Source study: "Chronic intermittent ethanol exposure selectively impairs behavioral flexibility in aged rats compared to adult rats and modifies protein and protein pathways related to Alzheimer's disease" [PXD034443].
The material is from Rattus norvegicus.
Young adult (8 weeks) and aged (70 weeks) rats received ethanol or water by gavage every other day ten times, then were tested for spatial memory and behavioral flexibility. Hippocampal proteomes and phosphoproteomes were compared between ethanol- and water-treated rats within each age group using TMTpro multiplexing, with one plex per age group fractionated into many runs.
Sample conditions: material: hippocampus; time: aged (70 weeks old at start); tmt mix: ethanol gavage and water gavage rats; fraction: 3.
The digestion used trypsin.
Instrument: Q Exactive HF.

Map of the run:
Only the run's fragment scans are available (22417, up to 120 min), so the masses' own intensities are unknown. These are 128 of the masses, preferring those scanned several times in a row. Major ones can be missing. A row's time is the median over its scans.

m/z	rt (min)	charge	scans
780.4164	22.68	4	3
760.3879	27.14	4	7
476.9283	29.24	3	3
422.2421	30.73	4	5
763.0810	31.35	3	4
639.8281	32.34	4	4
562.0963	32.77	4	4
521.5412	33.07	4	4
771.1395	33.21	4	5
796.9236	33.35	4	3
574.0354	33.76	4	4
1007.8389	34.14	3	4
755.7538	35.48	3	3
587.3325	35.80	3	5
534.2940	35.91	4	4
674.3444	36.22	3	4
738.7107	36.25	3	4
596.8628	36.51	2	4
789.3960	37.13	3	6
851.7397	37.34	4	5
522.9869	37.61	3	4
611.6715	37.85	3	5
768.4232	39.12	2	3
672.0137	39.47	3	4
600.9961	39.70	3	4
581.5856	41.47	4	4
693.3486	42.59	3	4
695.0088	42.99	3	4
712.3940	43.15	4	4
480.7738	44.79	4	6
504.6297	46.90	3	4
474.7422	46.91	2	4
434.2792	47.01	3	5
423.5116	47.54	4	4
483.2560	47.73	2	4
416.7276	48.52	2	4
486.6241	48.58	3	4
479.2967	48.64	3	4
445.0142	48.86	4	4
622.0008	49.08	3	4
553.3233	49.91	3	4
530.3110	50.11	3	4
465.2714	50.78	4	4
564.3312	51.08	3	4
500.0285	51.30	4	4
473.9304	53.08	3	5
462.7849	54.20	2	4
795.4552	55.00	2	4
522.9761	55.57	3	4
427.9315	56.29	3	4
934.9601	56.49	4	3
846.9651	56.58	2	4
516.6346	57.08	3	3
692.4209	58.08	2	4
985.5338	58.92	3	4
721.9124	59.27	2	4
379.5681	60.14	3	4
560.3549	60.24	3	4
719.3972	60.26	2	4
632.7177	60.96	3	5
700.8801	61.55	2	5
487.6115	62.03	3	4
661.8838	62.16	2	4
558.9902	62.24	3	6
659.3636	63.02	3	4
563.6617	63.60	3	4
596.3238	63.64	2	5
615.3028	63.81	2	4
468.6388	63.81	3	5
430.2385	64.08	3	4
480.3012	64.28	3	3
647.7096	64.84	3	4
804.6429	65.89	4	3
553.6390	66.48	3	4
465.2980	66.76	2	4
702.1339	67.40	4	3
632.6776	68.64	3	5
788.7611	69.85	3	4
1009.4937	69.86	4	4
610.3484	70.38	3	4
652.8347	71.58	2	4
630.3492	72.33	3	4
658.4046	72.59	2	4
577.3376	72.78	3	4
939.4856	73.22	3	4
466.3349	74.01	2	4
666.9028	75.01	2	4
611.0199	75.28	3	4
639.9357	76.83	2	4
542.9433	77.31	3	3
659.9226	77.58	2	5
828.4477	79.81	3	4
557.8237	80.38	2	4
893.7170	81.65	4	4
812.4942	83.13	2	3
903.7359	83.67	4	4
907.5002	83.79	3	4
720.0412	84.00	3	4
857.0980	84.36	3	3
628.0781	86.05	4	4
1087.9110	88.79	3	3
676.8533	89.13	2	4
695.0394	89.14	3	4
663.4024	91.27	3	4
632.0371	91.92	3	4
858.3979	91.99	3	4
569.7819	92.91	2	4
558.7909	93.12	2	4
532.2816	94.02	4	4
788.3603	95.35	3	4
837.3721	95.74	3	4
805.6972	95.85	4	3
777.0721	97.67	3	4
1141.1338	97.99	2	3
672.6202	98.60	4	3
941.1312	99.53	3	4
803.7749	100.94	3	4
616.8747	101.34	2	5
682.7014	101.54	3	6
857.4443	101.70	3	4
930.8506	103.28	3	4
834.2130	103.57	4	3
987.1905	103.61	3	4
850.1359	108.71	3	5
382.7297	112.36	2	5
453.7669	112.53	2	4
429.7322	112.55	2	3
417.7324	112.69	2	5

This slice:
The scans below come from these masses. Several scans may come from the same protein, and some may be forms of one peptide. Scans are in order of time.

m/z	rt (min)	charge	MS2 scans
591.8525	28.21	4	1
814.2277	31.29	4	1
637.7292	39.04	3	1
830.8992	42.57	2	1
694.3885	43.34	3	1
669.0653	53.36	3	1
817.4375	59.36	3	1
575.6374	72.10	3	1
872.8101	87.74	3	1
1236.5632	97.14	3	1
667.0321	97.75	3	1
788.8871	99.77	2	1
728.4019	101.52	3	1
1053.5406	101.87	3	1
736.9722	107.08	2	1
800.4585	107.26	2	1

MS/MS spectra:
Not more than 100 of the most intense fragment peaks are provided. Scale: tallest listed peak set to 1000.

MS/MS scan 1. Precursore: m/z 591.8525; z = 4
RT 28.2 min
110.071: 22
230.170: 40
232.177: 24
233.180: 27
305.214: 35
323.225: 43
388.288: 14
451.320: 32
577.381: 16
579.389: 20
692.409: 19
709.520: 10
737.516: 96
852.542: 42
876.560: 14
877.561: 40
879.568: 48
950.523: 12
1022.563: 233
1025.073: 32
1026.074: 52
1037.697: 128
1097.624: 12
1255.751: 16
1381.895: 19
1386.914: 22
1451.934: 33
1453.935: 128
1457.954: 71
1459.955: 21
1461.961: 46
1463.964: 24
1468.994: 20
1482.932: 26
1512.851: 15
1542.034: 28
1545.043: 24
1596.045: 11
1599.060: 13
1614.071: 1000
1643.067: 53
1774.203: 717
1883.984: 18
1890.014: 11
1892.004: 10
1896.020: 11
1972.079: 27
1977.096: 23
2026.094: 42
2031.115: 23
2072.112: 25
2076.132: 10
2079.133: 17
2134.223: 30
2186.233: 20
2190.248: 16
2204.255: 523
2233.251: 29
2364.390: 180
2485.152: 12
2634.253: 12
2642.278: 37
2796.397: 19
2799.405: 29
Potential peptides:
1. [+304.2071]-K[+304.2071]DQEGGEEK[+304.2071]K[+304.2071] (confidence 90%)
Protein: Protein diaphanous homolog 1 (Diaph1, F1M775)
Ions assigned:
305.214  intact tag
451.320  y1
709.520  a1
737.516  b1
852.542  b2
1255.751  y6
1512.851  y8
2364.390  precursor

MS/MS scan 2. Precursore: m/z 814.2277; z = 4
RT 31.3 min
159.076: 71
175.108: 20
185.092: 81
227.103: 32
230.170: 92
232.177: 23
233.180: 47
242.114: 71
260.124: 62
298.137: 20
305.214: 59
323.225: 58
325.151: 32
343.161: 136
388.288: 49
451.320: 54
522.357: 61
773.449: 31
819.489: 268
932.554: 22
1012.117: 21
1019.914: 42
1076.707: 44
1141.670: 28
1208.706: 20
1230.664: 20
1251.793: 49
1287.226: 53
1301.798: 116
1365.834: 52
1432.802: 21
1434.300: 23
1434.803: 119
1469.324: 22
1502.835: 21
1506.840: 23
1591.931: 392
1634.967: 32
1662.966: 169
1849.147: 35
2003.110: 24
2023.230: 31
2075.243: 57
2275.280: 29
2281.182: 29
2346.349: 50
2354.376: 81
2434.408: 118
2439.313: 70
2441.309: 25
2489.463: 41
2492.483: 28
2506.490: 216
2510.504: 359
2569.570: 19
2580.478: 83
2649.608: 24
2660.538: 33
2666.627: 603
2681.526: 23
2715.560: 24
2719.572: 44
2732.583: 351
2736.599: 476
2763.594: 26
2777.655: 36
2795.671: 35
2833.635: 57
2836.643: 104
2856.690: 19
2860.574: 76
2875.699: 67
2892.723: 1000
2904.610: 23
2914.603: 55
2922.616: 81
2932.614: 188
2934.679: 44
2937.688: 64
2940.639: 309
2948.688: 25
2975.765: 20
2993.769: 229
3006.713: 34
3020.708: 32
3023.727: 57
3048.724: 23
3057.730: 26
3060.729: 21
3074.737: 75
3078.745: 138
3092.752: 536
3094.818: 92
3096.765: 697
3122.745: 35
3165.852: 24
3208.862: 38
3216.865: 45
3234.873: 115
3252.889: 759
Potential peptides:
1. SATTPEPNK[+304.2071]K[+304.2071]PENK[+304.2071]PAEAK[+304.2071] (confidence 99%)
Protein: Gamma-aminobutyric acid receptor subunit alpha-2 (Gabra2, P23576)
Ions assigned:
159.076  b2
242.114  b3-H2O
260.124  b3
305.214  intact tag
343.161  b4-H2O
451.320  y1
522.357  y2
819.489  y5
1230.664  b9
1251.793  y6
1365.834  y7
1591.931  y9
1634.967  a10
1662.966  b10
2003.110  b13
2649.608  y13-H2O
2875.699  y15-H2O

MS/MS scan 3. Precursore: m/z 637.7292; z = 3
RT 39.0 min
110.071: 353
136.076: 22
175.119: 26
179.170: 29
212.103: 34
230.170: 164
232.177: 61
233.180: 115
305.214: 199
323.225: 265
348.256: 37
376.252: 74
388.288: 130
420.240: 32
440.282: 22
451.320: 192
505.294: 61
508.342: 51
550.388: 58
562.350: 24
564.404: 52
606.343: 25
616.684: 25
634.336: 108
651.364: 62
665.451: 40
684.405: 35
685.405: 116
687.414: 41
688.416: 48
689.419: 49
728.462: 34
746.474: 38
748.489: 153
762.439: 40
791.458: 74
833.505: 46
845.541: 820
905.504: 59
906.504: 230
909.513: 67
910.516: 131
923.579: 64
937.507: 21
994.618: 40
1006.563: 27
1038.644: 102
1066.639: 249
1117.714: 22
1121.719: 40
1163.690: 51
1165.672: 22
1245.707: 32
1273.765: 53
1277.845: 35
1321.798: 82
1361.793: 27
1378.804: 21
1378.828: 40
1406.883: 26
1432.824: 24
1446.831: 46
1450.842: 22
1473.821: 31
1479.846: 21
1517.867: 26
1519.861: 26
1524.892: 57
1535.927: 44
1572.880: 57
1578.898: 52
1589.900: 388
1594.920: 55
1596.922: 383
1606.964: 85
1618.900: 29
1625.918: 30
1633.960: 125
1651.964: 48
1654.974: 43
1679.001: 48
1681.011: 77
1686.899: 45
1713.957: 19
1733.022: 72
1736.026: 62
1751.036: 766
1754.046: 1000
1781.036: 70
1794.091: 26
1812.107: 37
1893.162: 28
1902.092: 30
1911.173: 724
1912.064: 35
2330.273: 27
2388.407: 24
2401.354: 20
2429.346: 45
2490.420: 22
Potential peptides:
1. [+304.2071]-AEEK[+304.2071]PPTK[+304.2071]V (confidence 99%)
Protein: Sodium channel regulatory subunit beta-4 (Scn4b, Q7M730)
Ions assigned:
305.214  intact tag
348.256  a1
376.252  b1
505.294  b2
550.388  y2
606.343  a3
634.336  b3
748.489  y4
845.541  y5
1038.644  a4
1066.639  b4
1163.690  b5
1277.845  y6
1361.793  b7
1406.883  y7
1535.927  y8
1794.091  b8
1911.173  precursor

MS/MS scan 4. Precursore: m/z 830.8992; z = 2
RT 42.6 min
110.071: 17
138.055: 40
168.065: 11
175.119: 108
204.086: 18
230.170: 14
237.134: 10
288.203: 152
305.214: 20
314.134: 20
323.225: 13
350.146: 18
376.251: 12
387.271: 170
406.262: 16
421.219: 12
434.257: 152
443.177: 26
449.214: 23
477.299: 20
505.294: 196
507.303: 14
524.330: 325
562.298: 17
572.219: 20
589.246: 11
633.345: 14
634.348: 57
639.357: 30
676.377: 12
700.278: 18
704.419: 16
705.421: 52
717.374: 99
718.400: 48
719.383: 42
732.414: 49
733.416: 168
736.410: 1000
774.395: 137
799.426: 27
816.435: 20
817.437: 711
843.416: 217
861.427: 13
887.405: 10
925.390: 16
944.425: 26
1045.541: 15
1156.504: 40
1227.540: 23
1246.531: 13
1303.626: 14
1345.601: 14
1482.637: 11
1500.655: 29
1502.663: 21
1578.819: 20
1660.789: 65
Potential peptides:
1. [+304.2071]-EAPDGC[+47.9847]PDHVLR (confidence 90%)
Protein: Neurochondrin (Ncdn, O35095)
Ions assigned:
110.071  imm(H)
175.119  y1
237.134  int(HV)
288.203  y2
305.214  intact tag
350.146  int(PDH)
387.271  y3
406.262  a1
434.257  b1
449.214  int(PDHV)
477.299  a2
505.294  b2
507.303  y4-NH3
524.330  y4
562.298  int(PDHVL)
639.357  y5
717.374  b4
718.400  y6-H2O
719.383  y6-NH3
736.410  y6
774.395  b5
887.405  y7
925.390  b6
944.425  y8
1156.504  y10
1227.540  y11
1660.789  precursor

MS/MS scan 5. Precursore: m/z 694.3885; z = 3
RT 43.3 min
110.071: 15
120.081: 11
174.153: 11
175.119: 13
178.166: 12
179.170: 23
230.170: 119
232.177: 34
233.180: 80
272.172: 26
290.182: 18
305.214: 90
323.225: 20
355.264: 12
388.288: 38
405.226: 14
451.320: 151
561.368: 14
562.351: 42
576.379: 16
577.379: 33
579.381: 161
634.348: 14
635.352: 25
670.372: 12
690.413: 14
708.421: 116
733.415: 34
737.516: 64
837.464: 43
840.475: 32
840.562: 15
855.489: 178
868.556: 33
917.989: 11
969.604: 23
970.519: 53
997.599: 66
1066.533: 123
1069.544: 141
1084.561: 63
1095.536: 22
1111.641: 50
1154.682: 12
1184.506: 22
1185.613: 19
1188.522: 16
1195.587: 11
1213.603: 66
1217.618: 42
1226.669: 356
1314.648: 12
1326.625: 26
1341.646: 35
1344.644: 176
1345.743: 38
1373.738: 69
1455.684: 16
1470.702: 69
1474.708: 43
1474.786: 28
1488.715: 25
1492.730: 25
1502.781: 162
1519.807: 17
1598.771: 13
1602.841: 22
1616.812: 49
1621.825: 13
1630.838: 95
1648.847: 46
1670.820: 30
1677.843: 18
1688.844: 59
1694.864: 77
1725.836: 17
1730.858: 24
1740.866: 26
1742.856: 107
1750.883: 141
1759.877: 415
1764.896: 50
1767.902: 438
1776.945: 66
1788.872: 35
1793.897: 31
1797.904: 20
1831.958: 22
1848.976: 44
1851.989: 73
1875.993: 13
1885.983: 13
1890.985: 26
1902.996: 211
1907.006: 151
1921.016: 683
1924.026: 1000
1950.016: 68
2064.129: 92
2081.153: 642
Potential peptides:
1. [+304.2071]-K[+304.2071]MENDFEQK[+304.2071] (confidence 99%)
Protein: Protein diaphanous homolog 1 (Diaph1, F1M775)
Ions assigned:
120.081  imm(F)
305.214  intact tag
451.320  y1
561.368  y2-H2O
562.351  y2-NH3
579.381  y2
690.413  y3-H2O
708.421  y3
737.516  b1
840.562  a2
855.489  y4
868.556  b2
969.604  a3
970.519  y5
997.599  b3
1084.561  y6
1111.641  b4
1195.587  y7-H2O
1213.603  y7
1226.669  b5
1326.625  y8-H2O
1344.644  y8
1345.743  a6
1373.738  b6
1474.786  a7
1502.781  b7
1602.841  a8
1630.838  b8
2081.153  precursor

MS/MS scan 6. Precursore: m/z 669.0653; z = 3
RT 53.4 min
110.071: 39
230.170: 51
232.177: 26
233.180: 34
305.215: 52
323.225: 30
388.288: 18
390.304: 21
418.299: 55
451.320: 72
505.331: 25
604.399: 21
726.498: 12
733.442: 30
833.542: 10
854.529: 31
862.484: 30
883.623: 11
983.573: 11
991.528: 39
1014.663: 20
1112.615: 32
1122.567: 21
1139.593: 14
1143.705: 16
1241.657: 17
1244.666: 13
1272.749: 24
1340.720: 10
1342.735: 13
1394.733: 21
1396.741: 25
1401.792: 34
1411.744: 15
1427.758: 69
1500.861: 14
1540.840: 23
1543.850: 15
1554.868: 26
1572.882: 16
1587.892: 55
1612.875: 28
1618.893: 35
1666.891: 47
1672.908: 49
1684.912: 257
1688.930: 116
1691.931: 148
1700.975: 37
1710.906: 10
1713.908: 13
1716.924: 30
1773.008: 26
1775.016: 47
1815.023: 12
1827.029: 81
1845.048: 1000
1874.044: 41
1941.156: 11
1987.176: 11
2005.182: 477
Potential peptides:
1. [+304.2071]-LSVEEEMK[+304.2071]K[+304.2071] (confidence 90%)
Protein: Potassium channel tetramerization domain containing 8 (Kctd8, A0ABK0LAW4)
Ions assigned:
305.215  intact tag
390.304  a1
418.299  b1
451.320  y1
505.331  b2
604.399  b3
733.442  b4
862.484  b5
883.623  y2
991.528  b6
1014.663  y3
1122.567  b7
1143.705  y4
1272.749  y5
1401.792  y6
1500.861  y7
1554.868  b8
1587.892  y8
2005.182  precursor

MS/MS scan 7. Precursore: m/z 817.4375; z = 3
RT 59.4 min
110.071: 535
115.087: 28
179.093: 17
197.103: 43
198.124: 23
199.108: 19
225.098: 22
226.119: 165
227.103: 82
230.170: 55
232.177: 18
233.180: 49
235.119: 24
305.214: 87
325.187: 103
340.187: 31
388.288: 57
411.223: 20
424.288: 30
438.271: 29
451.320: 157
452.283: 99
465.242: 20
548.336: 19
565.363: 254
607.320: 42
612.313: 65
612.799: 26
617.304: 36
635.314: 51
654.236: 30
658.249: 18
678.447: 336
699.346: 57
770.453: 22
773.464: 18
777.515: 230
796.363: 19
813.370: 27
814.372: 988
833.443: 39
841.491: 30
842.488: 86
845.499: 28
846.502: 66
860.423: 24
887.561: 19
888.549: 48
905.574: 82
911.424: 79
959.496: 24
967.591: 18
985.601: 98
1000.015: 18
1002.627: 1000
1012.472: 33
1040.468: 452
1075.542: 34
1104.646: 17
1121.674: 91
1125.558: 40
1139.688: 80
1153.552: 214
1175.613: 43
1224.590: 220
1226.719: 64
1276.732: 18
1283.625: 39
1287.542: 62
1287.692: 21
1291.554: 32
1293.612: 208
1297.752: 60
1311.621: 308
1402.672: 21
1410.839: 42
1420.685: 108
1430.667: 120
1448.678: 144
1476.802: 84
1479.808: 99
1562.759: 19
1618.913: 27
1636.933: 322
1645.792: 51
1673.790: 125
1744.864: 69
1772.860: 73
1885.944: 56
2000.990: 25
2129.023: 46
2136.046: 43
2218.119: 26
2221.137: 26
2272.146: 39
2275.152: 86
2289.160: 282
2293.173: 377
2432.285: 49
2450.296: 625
Potential peptides:
1. [+304.2071]-FC[+57.0215]SDPELASHPQVLNK[+304.2071] (confidence 99%)
Protein: Neurochondrin (Ncdn, O35095)
Ions assigned:
110.071  imm(H)
197.103  int(SH-CO)
198.124  int(PQ-CO)
199.108  int(PE-CO)
225.098  int(SH)
226.119  int(PQ)
227.103  int(PE)
235.119  int(HP)
305.214  intact tag
325.187  int(PQV)
340.187  int(PEL)
411.223  int(PELA)
424.288  a1
438.271  int(PQVL)
451.320  y1
452.283  b1
548.336  y2-NH3
565.363  y2
612.313  b2
635.314  int(PELASH)
678.447  y3
699.346  b3
777.515  y4
796.363  b4-H2O
814.372  b4
888.549  y5-NH3
905.574  y5
911.424  b5
985.601  y6-NH3
1000.015  y15(2+)
1002.627  y6
1012.472  a6
1040.468  b6
1125.558  a7
1139.688  y7
1153.552  b7
1224.590  b8
1226.719  y8
1283.625  a9
1293.612  b9-H2O
1297.752  y9
1311.621  b9
1410.839  y10
1420.685  a10
1430.667  b10-H2O
1448.678  b10
1618.913  y12-H2O
1636.933  y12
1645.792  a12
1673.790  b12
1744.864  a13
1772.860  b13
1885.944  b14
2450.296  precursor

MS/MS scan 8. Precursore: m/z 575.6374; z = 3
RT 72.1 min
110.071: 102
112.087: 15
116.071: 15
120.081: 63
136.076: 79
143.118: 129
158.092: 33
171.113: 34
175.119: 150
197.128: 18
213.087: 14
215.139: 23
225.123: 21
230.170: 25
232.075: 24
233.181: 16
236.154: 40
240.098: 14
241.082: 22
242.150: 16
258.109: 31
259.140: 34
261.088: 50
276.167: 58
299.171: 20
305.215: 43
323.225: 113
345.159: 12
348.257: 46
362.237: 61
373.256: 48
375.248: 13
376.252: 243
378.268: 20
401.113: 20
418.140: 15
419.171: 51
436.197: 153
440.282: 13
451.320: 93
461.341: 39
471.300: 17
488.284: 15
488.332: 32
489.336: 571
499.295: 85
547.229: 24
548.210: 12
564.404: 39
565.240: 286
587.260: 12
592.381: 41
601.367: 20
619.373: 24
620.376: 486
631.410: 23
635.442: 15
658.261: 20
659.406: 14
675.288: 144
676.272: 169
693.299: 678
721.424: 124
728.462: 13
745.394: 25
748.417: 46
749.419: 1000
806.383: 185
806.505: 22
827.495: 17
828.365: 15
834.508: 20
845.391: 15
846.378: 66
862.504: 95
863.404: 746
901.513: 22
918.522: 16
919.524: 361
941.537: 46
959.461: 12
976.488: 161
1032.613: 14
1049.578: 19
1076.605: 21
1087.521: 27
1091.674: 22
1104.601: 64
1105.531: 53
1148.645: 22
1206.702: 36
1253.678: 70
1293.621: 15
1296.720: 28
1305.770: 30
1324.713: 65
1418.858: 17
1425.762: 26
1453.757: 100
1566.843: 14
Potential peptides:
1. [+304.2071]-ALMELGIQEC[+57.0215]TR (confidence 99%)
Protein: Neurochondrin (Ncdn, O35095)
Ions assigned:
112.087  imm(R-NH3)
143.118  int(LG-CO)
158.092  y1-NH3
171.113  int(LG)
175.119  y1
240.098  int(QE-H2O)
242.150  int(IQ)
258.109  int(QE)
259.140  y2-NH3
261.088  int(ME)
276.167  y2
299.171  int(GIQ)
305.215  intact tag
348.257  a1
376.252  b1
418.140  int(QEC[+57.0215])
419.171  y3-NH3
436.197  y3
461.341  a2
489.336  b2
547.229  y4-H2O
548.210  y4-NH3
565.240  y4
592.381  a3
620.376  b3
675.288  y5-H2O
676.272  y5-NH3
693.299  y5
721.424  a4
749.419  b4
806.383  y6
834.508  a5
845.391  y7-H2O
846.378  y7-NH3
862.504  b5
863.404  y7
901.513  b6-H2O
919.524  b6
959.461  y8-NH3
976.488  y8
1032.613  b7
1087.521  y9-H2O
1105.531  y9

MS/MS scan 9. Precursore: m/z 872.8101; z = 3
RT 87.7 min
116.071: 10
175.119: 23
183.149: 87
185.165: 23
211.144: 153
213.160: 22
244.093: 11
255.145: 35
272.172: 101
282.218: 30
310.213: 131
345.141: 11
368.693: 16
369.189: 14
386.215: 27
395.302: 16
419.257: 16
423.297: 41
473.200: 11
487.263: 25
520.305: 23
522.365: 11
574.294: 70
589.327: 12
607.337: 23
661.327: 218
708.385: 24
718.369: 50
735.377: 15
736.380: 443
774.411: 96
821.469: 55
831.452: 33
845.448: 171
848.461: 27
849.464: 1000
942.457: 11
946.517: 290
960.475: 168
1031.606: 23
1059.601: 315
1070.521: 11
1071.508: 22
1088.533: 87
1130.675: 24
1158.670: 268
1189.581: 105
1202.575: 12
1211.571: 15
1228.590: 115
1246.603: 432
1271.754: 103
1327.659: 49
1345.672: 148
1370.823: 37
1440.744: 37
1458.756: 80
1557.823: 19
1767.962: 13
Potential peptides:
1. [+304.2071]-NTSEIPLVLVGTQDAISSTNPR (confidence 99%)
Protein: ArfGAP with GTPase domain, ankyrin repeat and PH domain 1 (Agap1, A0A8I6AWZ3)
Ions assigned:
175.119  y1
183.149  int(IP-CO)
185.165  int(LV-CO)
211.144  int(IP)
213.160  int(LV)
244.093  int(QD)
255.145  y2-NH3
272.172  y2
310.213  int(PLV)
345.141  int(TQD)
369.189  y3-NH3
386.215  y3
419.257  b1
423.297  int(IPLV)
487.263  y4
520.305  b2
522.365  int(PLVLV)
574.294  y5
589.327  b3-H2O
607.337  b3
661.327  y6
708.385  a4
718.369  b4-H2O
736.380  b4
774.411  y7
821.469  a5
831.452  b5-H2O
845.448  y8
849.464  b5
942.457  y9-H2O
946.517  b6
960.475  y9
1031.606  a7
1059.601  b7
1070.521  y10-H2O
1071.508  y10-NH3
1088.533  y10
1130.675  a8
1158.670  b8
1189.581  y11
1228.590  y12-H2O
1246.603  y12
1271.754  b9
1327.659  y13-H2O
1345.672  y13
1370.823  b10
1440.744  y14-H2O
1458.756  y14
1557.823  y15
1767.962  y17

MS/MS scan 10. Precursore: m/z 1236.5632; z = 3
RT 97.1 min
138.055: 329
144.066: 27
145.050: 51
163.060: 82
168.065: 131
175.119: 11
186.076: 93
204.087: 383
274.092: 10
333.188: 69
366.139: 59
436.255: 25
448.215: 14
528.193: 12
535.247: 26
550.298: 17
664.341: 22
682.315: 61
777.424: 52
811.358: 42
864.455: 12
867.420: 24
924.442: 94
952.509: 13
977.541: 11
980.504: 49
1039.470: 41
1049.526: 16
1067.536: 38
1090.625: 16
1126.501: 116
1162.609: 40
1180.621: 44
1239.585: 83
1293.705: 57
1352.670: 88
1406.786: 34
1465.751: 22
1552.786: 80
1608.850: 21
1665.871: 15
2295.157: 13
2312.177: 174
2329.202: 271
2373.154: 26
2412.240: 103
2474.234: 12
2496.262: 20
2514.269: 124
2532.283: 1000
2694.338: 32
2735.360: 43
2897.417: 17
Potential peptides:
1. [+304.2071]-MNN[+1378.4757]ISILLSDLEFSDTGR (confidence 90%)
Protein: Sodium channel regulatory subunit beta-4 (Scn4b, Q7M730)
Ions assigned:
138.055  oxonium HexNAc fragment
144.066  oxonium HexNAc fragment
168.065  oxonium HexNAc-2H2O
175.119  y1
186.076  oxonium HexNAc-H2O
204.087  oxonium HexNAc
333.188  y3
366.139  oxonium HexHexNAc
436.255  b1
448.215  y4
528.193  oxonium Hex2HexNAc
535.247  y5
550.298  b2
664.341  b3
682.315  y6
777.424  b4
811.358  y7
864.455  b5
924.442  y8
977.541  b6
1039.470  y9
1090.625  b7
1126.501  y10
1239.585  y11
1352.670  y12
1465.751  y13
1552.786  y14
1665.871  y15
2329.202  Y0
2532.283  Y1
2735.360  Y2
2897.417  Y3

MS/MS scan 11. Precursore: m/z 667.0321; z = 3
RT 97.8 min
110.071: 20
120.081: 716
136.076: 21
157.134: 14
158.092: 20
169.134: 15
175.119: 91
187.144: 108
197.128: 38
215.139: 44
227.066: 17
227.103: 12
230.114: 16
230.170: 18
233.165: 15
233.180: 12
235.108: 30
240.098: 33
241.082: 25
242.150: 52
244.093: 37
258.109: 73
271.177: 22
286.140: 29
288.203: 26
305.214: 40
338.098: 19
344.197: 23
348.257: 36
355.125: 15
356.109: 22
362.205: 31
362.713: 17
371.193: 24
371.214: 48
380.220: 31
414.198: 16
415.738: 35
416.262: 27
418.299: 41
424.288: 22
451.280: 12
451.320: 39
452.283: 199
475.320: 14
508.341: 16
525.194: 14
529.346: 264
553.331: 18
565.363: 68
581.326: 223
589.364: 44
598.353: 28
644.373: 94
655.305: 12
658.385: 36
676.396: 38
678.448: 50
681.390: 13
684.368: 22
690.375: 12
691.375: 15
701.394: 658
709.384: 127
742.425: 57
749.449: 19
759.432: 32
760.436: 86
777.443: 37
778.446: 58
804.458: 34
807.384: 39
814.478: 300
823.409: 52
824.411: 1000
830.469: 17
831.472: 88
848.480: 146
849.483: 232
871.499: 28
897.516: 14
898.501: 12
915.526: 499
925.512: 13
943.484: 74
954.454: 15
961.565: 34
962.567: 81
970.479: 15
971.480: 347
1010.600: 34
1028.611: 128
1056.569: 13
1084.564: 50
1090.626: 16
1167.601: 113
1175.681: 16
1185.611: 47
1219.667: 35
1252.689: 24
Potential peptides:
1. [+304.2071]-FEQDFLTIGDLQLR (confidence 99%)
Protein: Pantothenate kinase 2 (Pank2, F1LT70)
Ions assigned:
120.081  imm(F)
158.092  y1-NH3
175.119  y1
187.144  int(LT-CO)
197.128  int(LT-H2O)
215.139  int(LT)
230.114  int(EQ-CO)
240.098  int(EQ-H2O)
242.150  int(LQ)
244.093  int(QD)
258.109  int(EQ)
271.177  y2-NH3
286.140  int(IGD)
288.203  y2
305.214  intact tag
344.197  int(FLT-H2O)
362.205  int(FLT)
414.198  int(GDLQ)
416.262  y3
424.288  a1
452.283  b1
529.346  y4
553.331  a2
581.326  b2
644.373  y5
681.390  a3
684.368  y6-NH3
691.375  b3-H2O
701.394  y6
709.384  b3
807.384  b4-NH3
814.478  y7
824.411  b4
897.516  y8-H2O
898.501  y8-NH3
915.526  y8
943.484  a5
954.454  b5-NH3
971.480  b5
1010.600  y9-H2O
1028.611  y9
1056.569  a6
1084.564  b6
1167.601  b7-H2O
1175.681  y10
1185.611  b7

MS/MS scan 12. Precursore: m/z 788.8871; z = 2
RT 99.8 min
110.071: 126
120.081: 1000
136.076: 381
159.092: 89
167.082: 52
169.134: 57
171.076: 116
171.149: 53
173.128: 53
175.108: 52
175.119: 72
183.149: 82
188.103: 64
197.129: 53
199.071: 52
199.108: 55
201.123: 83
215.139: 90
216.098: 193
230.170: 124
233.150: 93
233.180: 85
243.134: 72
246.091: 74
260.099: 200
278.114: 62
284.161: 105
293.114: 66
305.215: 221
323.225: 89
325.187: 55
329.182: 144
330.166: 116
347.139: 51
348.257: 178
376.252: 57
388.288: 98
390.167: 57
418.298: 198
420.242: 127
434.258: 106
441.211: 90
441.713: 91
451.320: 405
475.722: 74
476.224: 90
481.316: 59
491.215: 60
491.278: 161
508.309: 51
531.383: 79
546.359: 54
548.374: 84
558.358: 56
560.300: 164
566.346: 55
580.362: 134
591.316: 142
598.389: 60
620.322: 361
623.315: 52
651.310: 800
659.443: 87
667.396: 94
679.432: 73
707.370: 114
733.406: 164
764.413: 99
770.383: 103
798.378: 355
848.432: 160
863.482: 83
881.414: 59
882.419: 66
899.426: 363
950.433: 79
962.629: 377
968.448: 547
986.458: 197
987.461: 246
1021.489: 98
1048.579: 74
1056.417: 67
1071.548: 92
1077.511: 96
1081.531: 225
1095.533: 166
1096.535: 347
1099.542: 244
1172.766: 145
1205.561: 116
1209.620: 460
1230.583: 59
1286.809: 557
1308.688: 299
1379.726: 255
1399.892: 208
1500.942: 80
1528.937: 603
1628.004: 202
Potential peptides:
1. [+304.2071]-DAC[+57.0215]FTSLMNTL (confidence 99%)
Protein: Neurochondrin (Ncdn, O35095)
Ions assigned:
120.081  imm(F)
215.139  y2-H2O
233.150  y2
305.215  intact tag
329.182  y3-H2O
330.166  y3-NH3
347.139  int(MNT)
420.242  b1
491.278  b2
591.316  y5
623.315  a3
651.310  b3
770.383  a4
798.378  b4
881.414  b5-H2O
882.419  b5-H2O iso1
899.426  b5
968.448  b6-H2O
986.458  b6
1071.548  a7
1081.531  b7-H2O
1099.542  b7
1230.583  b8

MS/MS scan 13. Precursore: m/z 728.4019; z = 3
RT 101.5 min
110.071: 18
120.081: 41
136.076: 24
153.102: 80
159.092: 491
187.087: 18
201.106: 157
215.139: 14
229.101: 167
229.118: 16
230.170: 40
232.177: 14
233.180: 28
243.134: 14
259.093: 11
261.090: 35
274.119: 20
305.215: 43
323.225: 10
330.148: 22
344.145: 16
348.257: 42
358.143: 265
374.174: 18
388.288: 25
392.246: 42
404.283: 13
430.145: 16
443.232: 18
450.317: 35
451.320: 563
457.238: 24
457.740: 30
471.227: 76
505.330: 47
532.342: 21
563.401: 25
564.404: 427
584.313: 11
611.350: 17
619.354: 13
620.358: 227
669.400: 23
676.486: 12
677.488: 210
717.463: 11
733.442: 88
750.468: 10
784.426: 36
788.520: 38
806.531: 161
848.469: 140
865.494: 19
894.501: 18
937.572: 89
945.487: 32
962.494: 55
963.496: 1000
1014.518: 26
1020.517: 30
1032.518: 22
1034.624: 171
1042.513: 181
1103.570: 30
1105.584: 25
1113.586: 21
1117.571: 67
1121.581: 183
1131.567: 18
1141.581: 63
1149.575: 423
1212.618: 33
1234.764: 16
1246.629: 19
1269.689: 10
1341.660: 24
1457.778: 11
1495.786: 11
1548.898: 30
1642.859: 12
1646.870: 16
Potential peptides:
1. [+304.2071]-SLDLDDWPMELIK[+304.2071] (confidence 99%)
Protein: ArfGAP with GTPase domain, ankyrin repeat and PH domain 1 (Agap1, A0A8I6AWZ3)
Ions assigned:
159.092  imm(W)
201.106  int(PM-CO)
215.139  int(EL-CO)
229.101  int(PM)
229.118  int(LD)
243.134  int(EL)
261.090  int(ME)
305.215  intact tag
344.145  int(DLD)
358.143  int(PME)
374.174  int(MEL)
392.246  b1
451.320  y1
471.227  int(PMEL)
505.330  b2
564.404  y2
584.313  int(PMELI)
620.358  b3
677.488  y3
733.442  b4
788.520  y4-H2O
806.531  y4
848.469  b5
937.572  y5
945.487  b6-H2O
963.496  b6
1034.624  y6
1121.581  a7
1131.567  b7-H2O
1149.575  b7
1246.629  b8

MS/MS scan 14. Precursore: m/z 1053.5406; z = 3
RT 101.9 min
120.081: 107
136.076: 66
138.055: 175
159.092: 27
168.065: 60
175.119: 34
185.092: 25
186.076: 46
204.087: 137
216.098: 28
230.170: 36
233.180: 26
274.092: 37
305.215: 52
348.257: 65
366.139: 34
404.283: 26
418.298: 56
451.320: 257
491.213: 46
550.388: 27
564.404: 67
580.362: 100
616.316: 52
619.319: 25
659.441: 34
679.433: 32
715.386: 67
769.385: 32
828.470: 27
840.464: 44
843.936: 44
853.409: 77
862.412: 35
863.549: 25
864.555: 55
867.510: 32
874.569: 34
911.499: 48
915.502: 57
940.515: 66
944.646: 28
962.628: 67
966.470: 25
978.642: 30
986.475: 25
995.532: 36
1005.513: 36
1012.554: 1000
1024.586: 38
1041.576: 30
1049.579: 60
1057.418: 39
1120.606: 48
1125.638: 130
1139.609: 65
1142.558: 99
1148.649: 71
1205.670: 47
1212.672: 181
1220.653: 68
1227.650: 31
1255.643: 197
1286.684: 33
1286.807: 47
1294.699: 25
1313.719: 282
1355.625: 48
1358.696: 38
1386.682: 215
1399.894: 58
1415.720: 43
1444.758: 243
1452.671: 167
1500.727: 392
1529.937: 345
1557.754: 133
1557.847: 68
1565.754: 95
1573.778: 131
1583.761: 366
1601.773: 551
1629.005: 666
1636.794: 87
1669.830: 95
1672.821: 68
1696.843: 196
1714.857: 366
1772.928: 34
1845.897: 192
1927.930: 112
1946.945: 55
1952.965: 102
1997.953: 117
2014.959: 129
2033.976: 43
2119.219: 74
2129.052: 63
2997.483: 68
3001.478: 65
Potential peptides:
1. [+304.2071]-RDAC[+57.0215]FTSLMNTLMTSLPSLVQQQGR (confidence 99%)
Protein: Neurochondrin (Ncdn, O35095)
Ions assigned:
120.081  imm(F)
175.119  y1
185.092  int(PS)
216.098  int(NT)
305.215  intact tag
616.316  y5
619.319  b8-H2O(2+)
715.386  y6
828.470  y7
915.502  y8
995.532  y9-NH3
1012.554  y9
1125.638  y10
1142.558  b7
1212.672  y11
1227.650  a8
1255.643  b8
1313.719  y12
1358.696  a9
1386.682  b9
1444.758  y13
1500.727  b10
1557.847  y14
1573.778  a11
1583.761  b11-H2O
1601.773  b11
1696.843  b12-H2O
1714.857  b12
1772.928  y16
1845.897  b13
1946.945  b14
2033.976  b15
2129.052  b16-H2O

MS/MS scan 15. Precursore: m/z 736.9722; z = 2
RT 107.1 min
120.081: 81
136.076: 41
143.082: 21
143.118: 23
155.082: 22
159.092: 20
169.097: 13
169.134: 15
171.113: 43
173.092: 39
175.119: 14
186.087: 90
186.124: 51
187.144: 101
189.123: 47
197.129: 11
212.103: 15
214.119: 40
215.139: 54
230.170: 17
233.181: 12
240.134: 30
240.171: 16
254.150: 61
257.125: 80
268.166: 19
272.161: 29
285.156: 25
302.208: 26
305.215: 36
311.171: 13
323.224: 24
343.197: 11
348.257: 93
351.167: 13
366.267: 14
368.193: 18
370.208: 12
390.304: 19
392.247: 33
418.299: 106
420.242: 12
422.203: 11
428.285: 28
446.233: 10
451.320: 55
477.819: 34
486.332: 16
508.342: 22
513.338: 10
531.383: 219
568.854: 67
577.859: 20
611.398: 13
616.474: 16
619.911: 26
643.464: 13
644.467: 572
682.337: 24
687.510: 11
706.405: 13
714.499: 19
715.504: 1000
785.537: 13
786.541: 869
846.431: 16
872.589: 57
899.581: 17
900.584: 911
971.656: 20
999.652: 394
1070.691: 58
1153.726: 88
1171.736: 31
Potential peptides:
1. [+304.2071]-LLLAANVATLGL (confidence 99%)
Protein: Neurochondrin (Ncdn, O35095)
Ions assigned:
143.082  int(AA)
155.082  int(AT-H2O)
171.113  y2-H2O
173.092  int(AT)
186.087  int(AN)
186.124  int(NV-CO)
187.144  int(TL-CO)
189.123  y2
197.129  int(TL-H2O)
214.119  int(NV)
215.139  int(TL)
254.150  int(VAT-H2O)
257.125  int(AAN)
272.161  int(VAT)
285.156  int(ANV)
302.208  y3
305.215  intact tag
343.197  int(ATLG)
370.208  int(LAAN)
390.304  a1
418.299  b1
531.383  b2
616.474  a3
644.467  b3
687.510  a4
715.504  b4
786.541  b5
872.589  a6
900.584  b6
971.656  a7
999.652  b7
1070.691  b8
1153.726  b9-H2O
1171.736  b9

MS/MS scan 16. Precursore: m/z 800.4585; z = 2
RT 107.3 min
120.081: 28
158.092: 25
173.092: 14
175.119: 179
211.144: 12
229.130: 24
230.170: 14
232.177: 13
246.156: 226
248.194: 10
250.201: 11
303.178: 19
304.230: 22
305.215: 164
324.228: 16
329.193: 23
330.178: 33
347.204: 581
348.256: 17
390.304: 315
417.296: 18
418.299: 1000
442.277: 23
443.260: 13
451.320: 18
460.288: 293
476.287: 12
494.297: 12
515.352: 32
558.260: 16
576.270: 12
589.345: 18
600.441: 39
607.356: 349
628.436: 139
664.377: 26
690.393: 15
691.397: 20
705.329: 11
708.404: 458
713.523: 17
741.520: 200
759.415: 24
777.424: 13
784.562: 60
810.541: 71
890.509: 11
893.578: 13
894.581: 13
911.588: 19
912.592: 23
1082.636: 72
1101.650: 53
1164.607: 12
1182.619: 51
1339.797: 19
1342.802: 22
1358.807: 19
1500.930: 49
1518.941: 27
Potential peptides:
1. [+304.2071]-IPILC[+47.9847]TFLTAR (confidence 90%)
Protein: Neurochondrin (Ncdn, O35095)
Ions assigned:
120.081  imm(F)
158.092  y1-NH3
173.092  int(TA)
175.119  y1
211.144  int(PI)
229.130  y2-NH3
246.156  y2
305.215  intact tag
324.228  int(PIL)
329.193  y3-H2O
330.178  y3-NH3
347.204  y3
390.304  a1
418.299  b1
442.277  y4-H2O
443.260  y4-NH3
460.288  y4
515.352  b2
576.270  int(PILC[+47.9847]T)
589.345  y5-H2O
600.441  a3
607.356  y5
628.436  b3
690.393  y6-H2O
708.404  y6
713.523  a4
741.520  b4
1164.607  y10-H2O
1182.619  y10

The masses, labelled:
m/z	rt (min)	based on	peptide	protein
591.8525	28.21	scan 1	[+304.2071]-K[+304.2071]DQEGGEEK[+304.2071]K[+304.2071]	Diaph1
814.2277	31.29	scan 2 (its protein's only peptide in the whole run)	SATTPEPNK[+304.2071]K[+304.2071]PENK[+304.2071]PAEAK[+304.2071]	Gabra2 (rests on one peptide)
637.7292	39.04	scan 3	[+304.2071]-AEEK[+304.2071]PPTK[+304.2071]V	Scn4b
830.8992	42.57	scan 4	[+304.2071]-EAPDGC[+47.9847]PDHVLR	Ncdn
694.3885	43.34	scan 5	[+304.2071]-K[+304.2071]MENDFEQK[+304.2071]	Diaph1
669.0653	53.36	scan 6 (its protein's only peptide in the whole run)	[+304.2071]-LSVEEEMK[+304.2071]K[+304.2071]	Kctd8 (rests on one peptide)
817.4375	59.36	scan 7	[+304.2071]-FC[+57.0215]SDPELASHPQVLNK[+304.2071]	Ncdn
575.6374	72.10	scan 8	[+304.2071]-ALMELGIQEC[+57.0215]TR	Ncdn
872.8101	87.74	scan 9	[+304.2071]-NTSEIPLVLVGTQDAISSTNPR	Agap1
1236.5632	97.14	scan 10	[+304.2071]-MNN[+1378.4757]ISILLSDLEFSDTGR	Scn4b
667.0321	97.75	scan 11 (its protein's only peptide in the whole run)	[+304.2071]-FEQDFLTIGDLQLR	Pank2 (rests on one peptide)
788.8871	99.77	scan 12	[+304.2071]-DAC[+57.0215]FTSLMNTL	Ncdn
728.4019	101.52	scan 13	[+304.2071]-SLDLDDWPMELIK[+304.2071]	Agap1
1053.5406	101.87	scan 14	[+304.2071]-RDAC[+57.0215]FTSLMNTLMTSLPSLVQQQGR	Ncdn
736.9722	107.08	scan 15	[+304.2071]-LLLAANVATLGL	Ncdn
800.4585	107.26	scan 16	[+304.2071]-IPILC[+47.9847]TFLTAR	Ncdn

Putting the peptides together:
- Scans 1 and 5: 2 peptides of Protein diaphanous homolog 1 (Diaph1, F1M775). These scans cover residues 504-512 and 823-832 of its 1265 residues.
- Scans 3 and 10: 2 peptides of Sodium channel regulatory subunit beta-4 (Scn4b, Q7M730). These scans cover residues 111-128 and 220-228 of its 228 residues.
- Scans 4, 7, 8, 12, 14, 15 and 16: 7 peptides of Neurochondrin (Ncdn, O35095). These scans cover residues 93-104, 114-140, 339-350 and 538-574 of its 729 residues.
- Scans 9 and 13: 2 peptides of ArfGAP with GTPase domain, ankyrin repeat and PH domain 1 (Agap1, A0A8I6AWZ3). These scans cover residues 660-681 and 1156-1168 of its 1350 residues.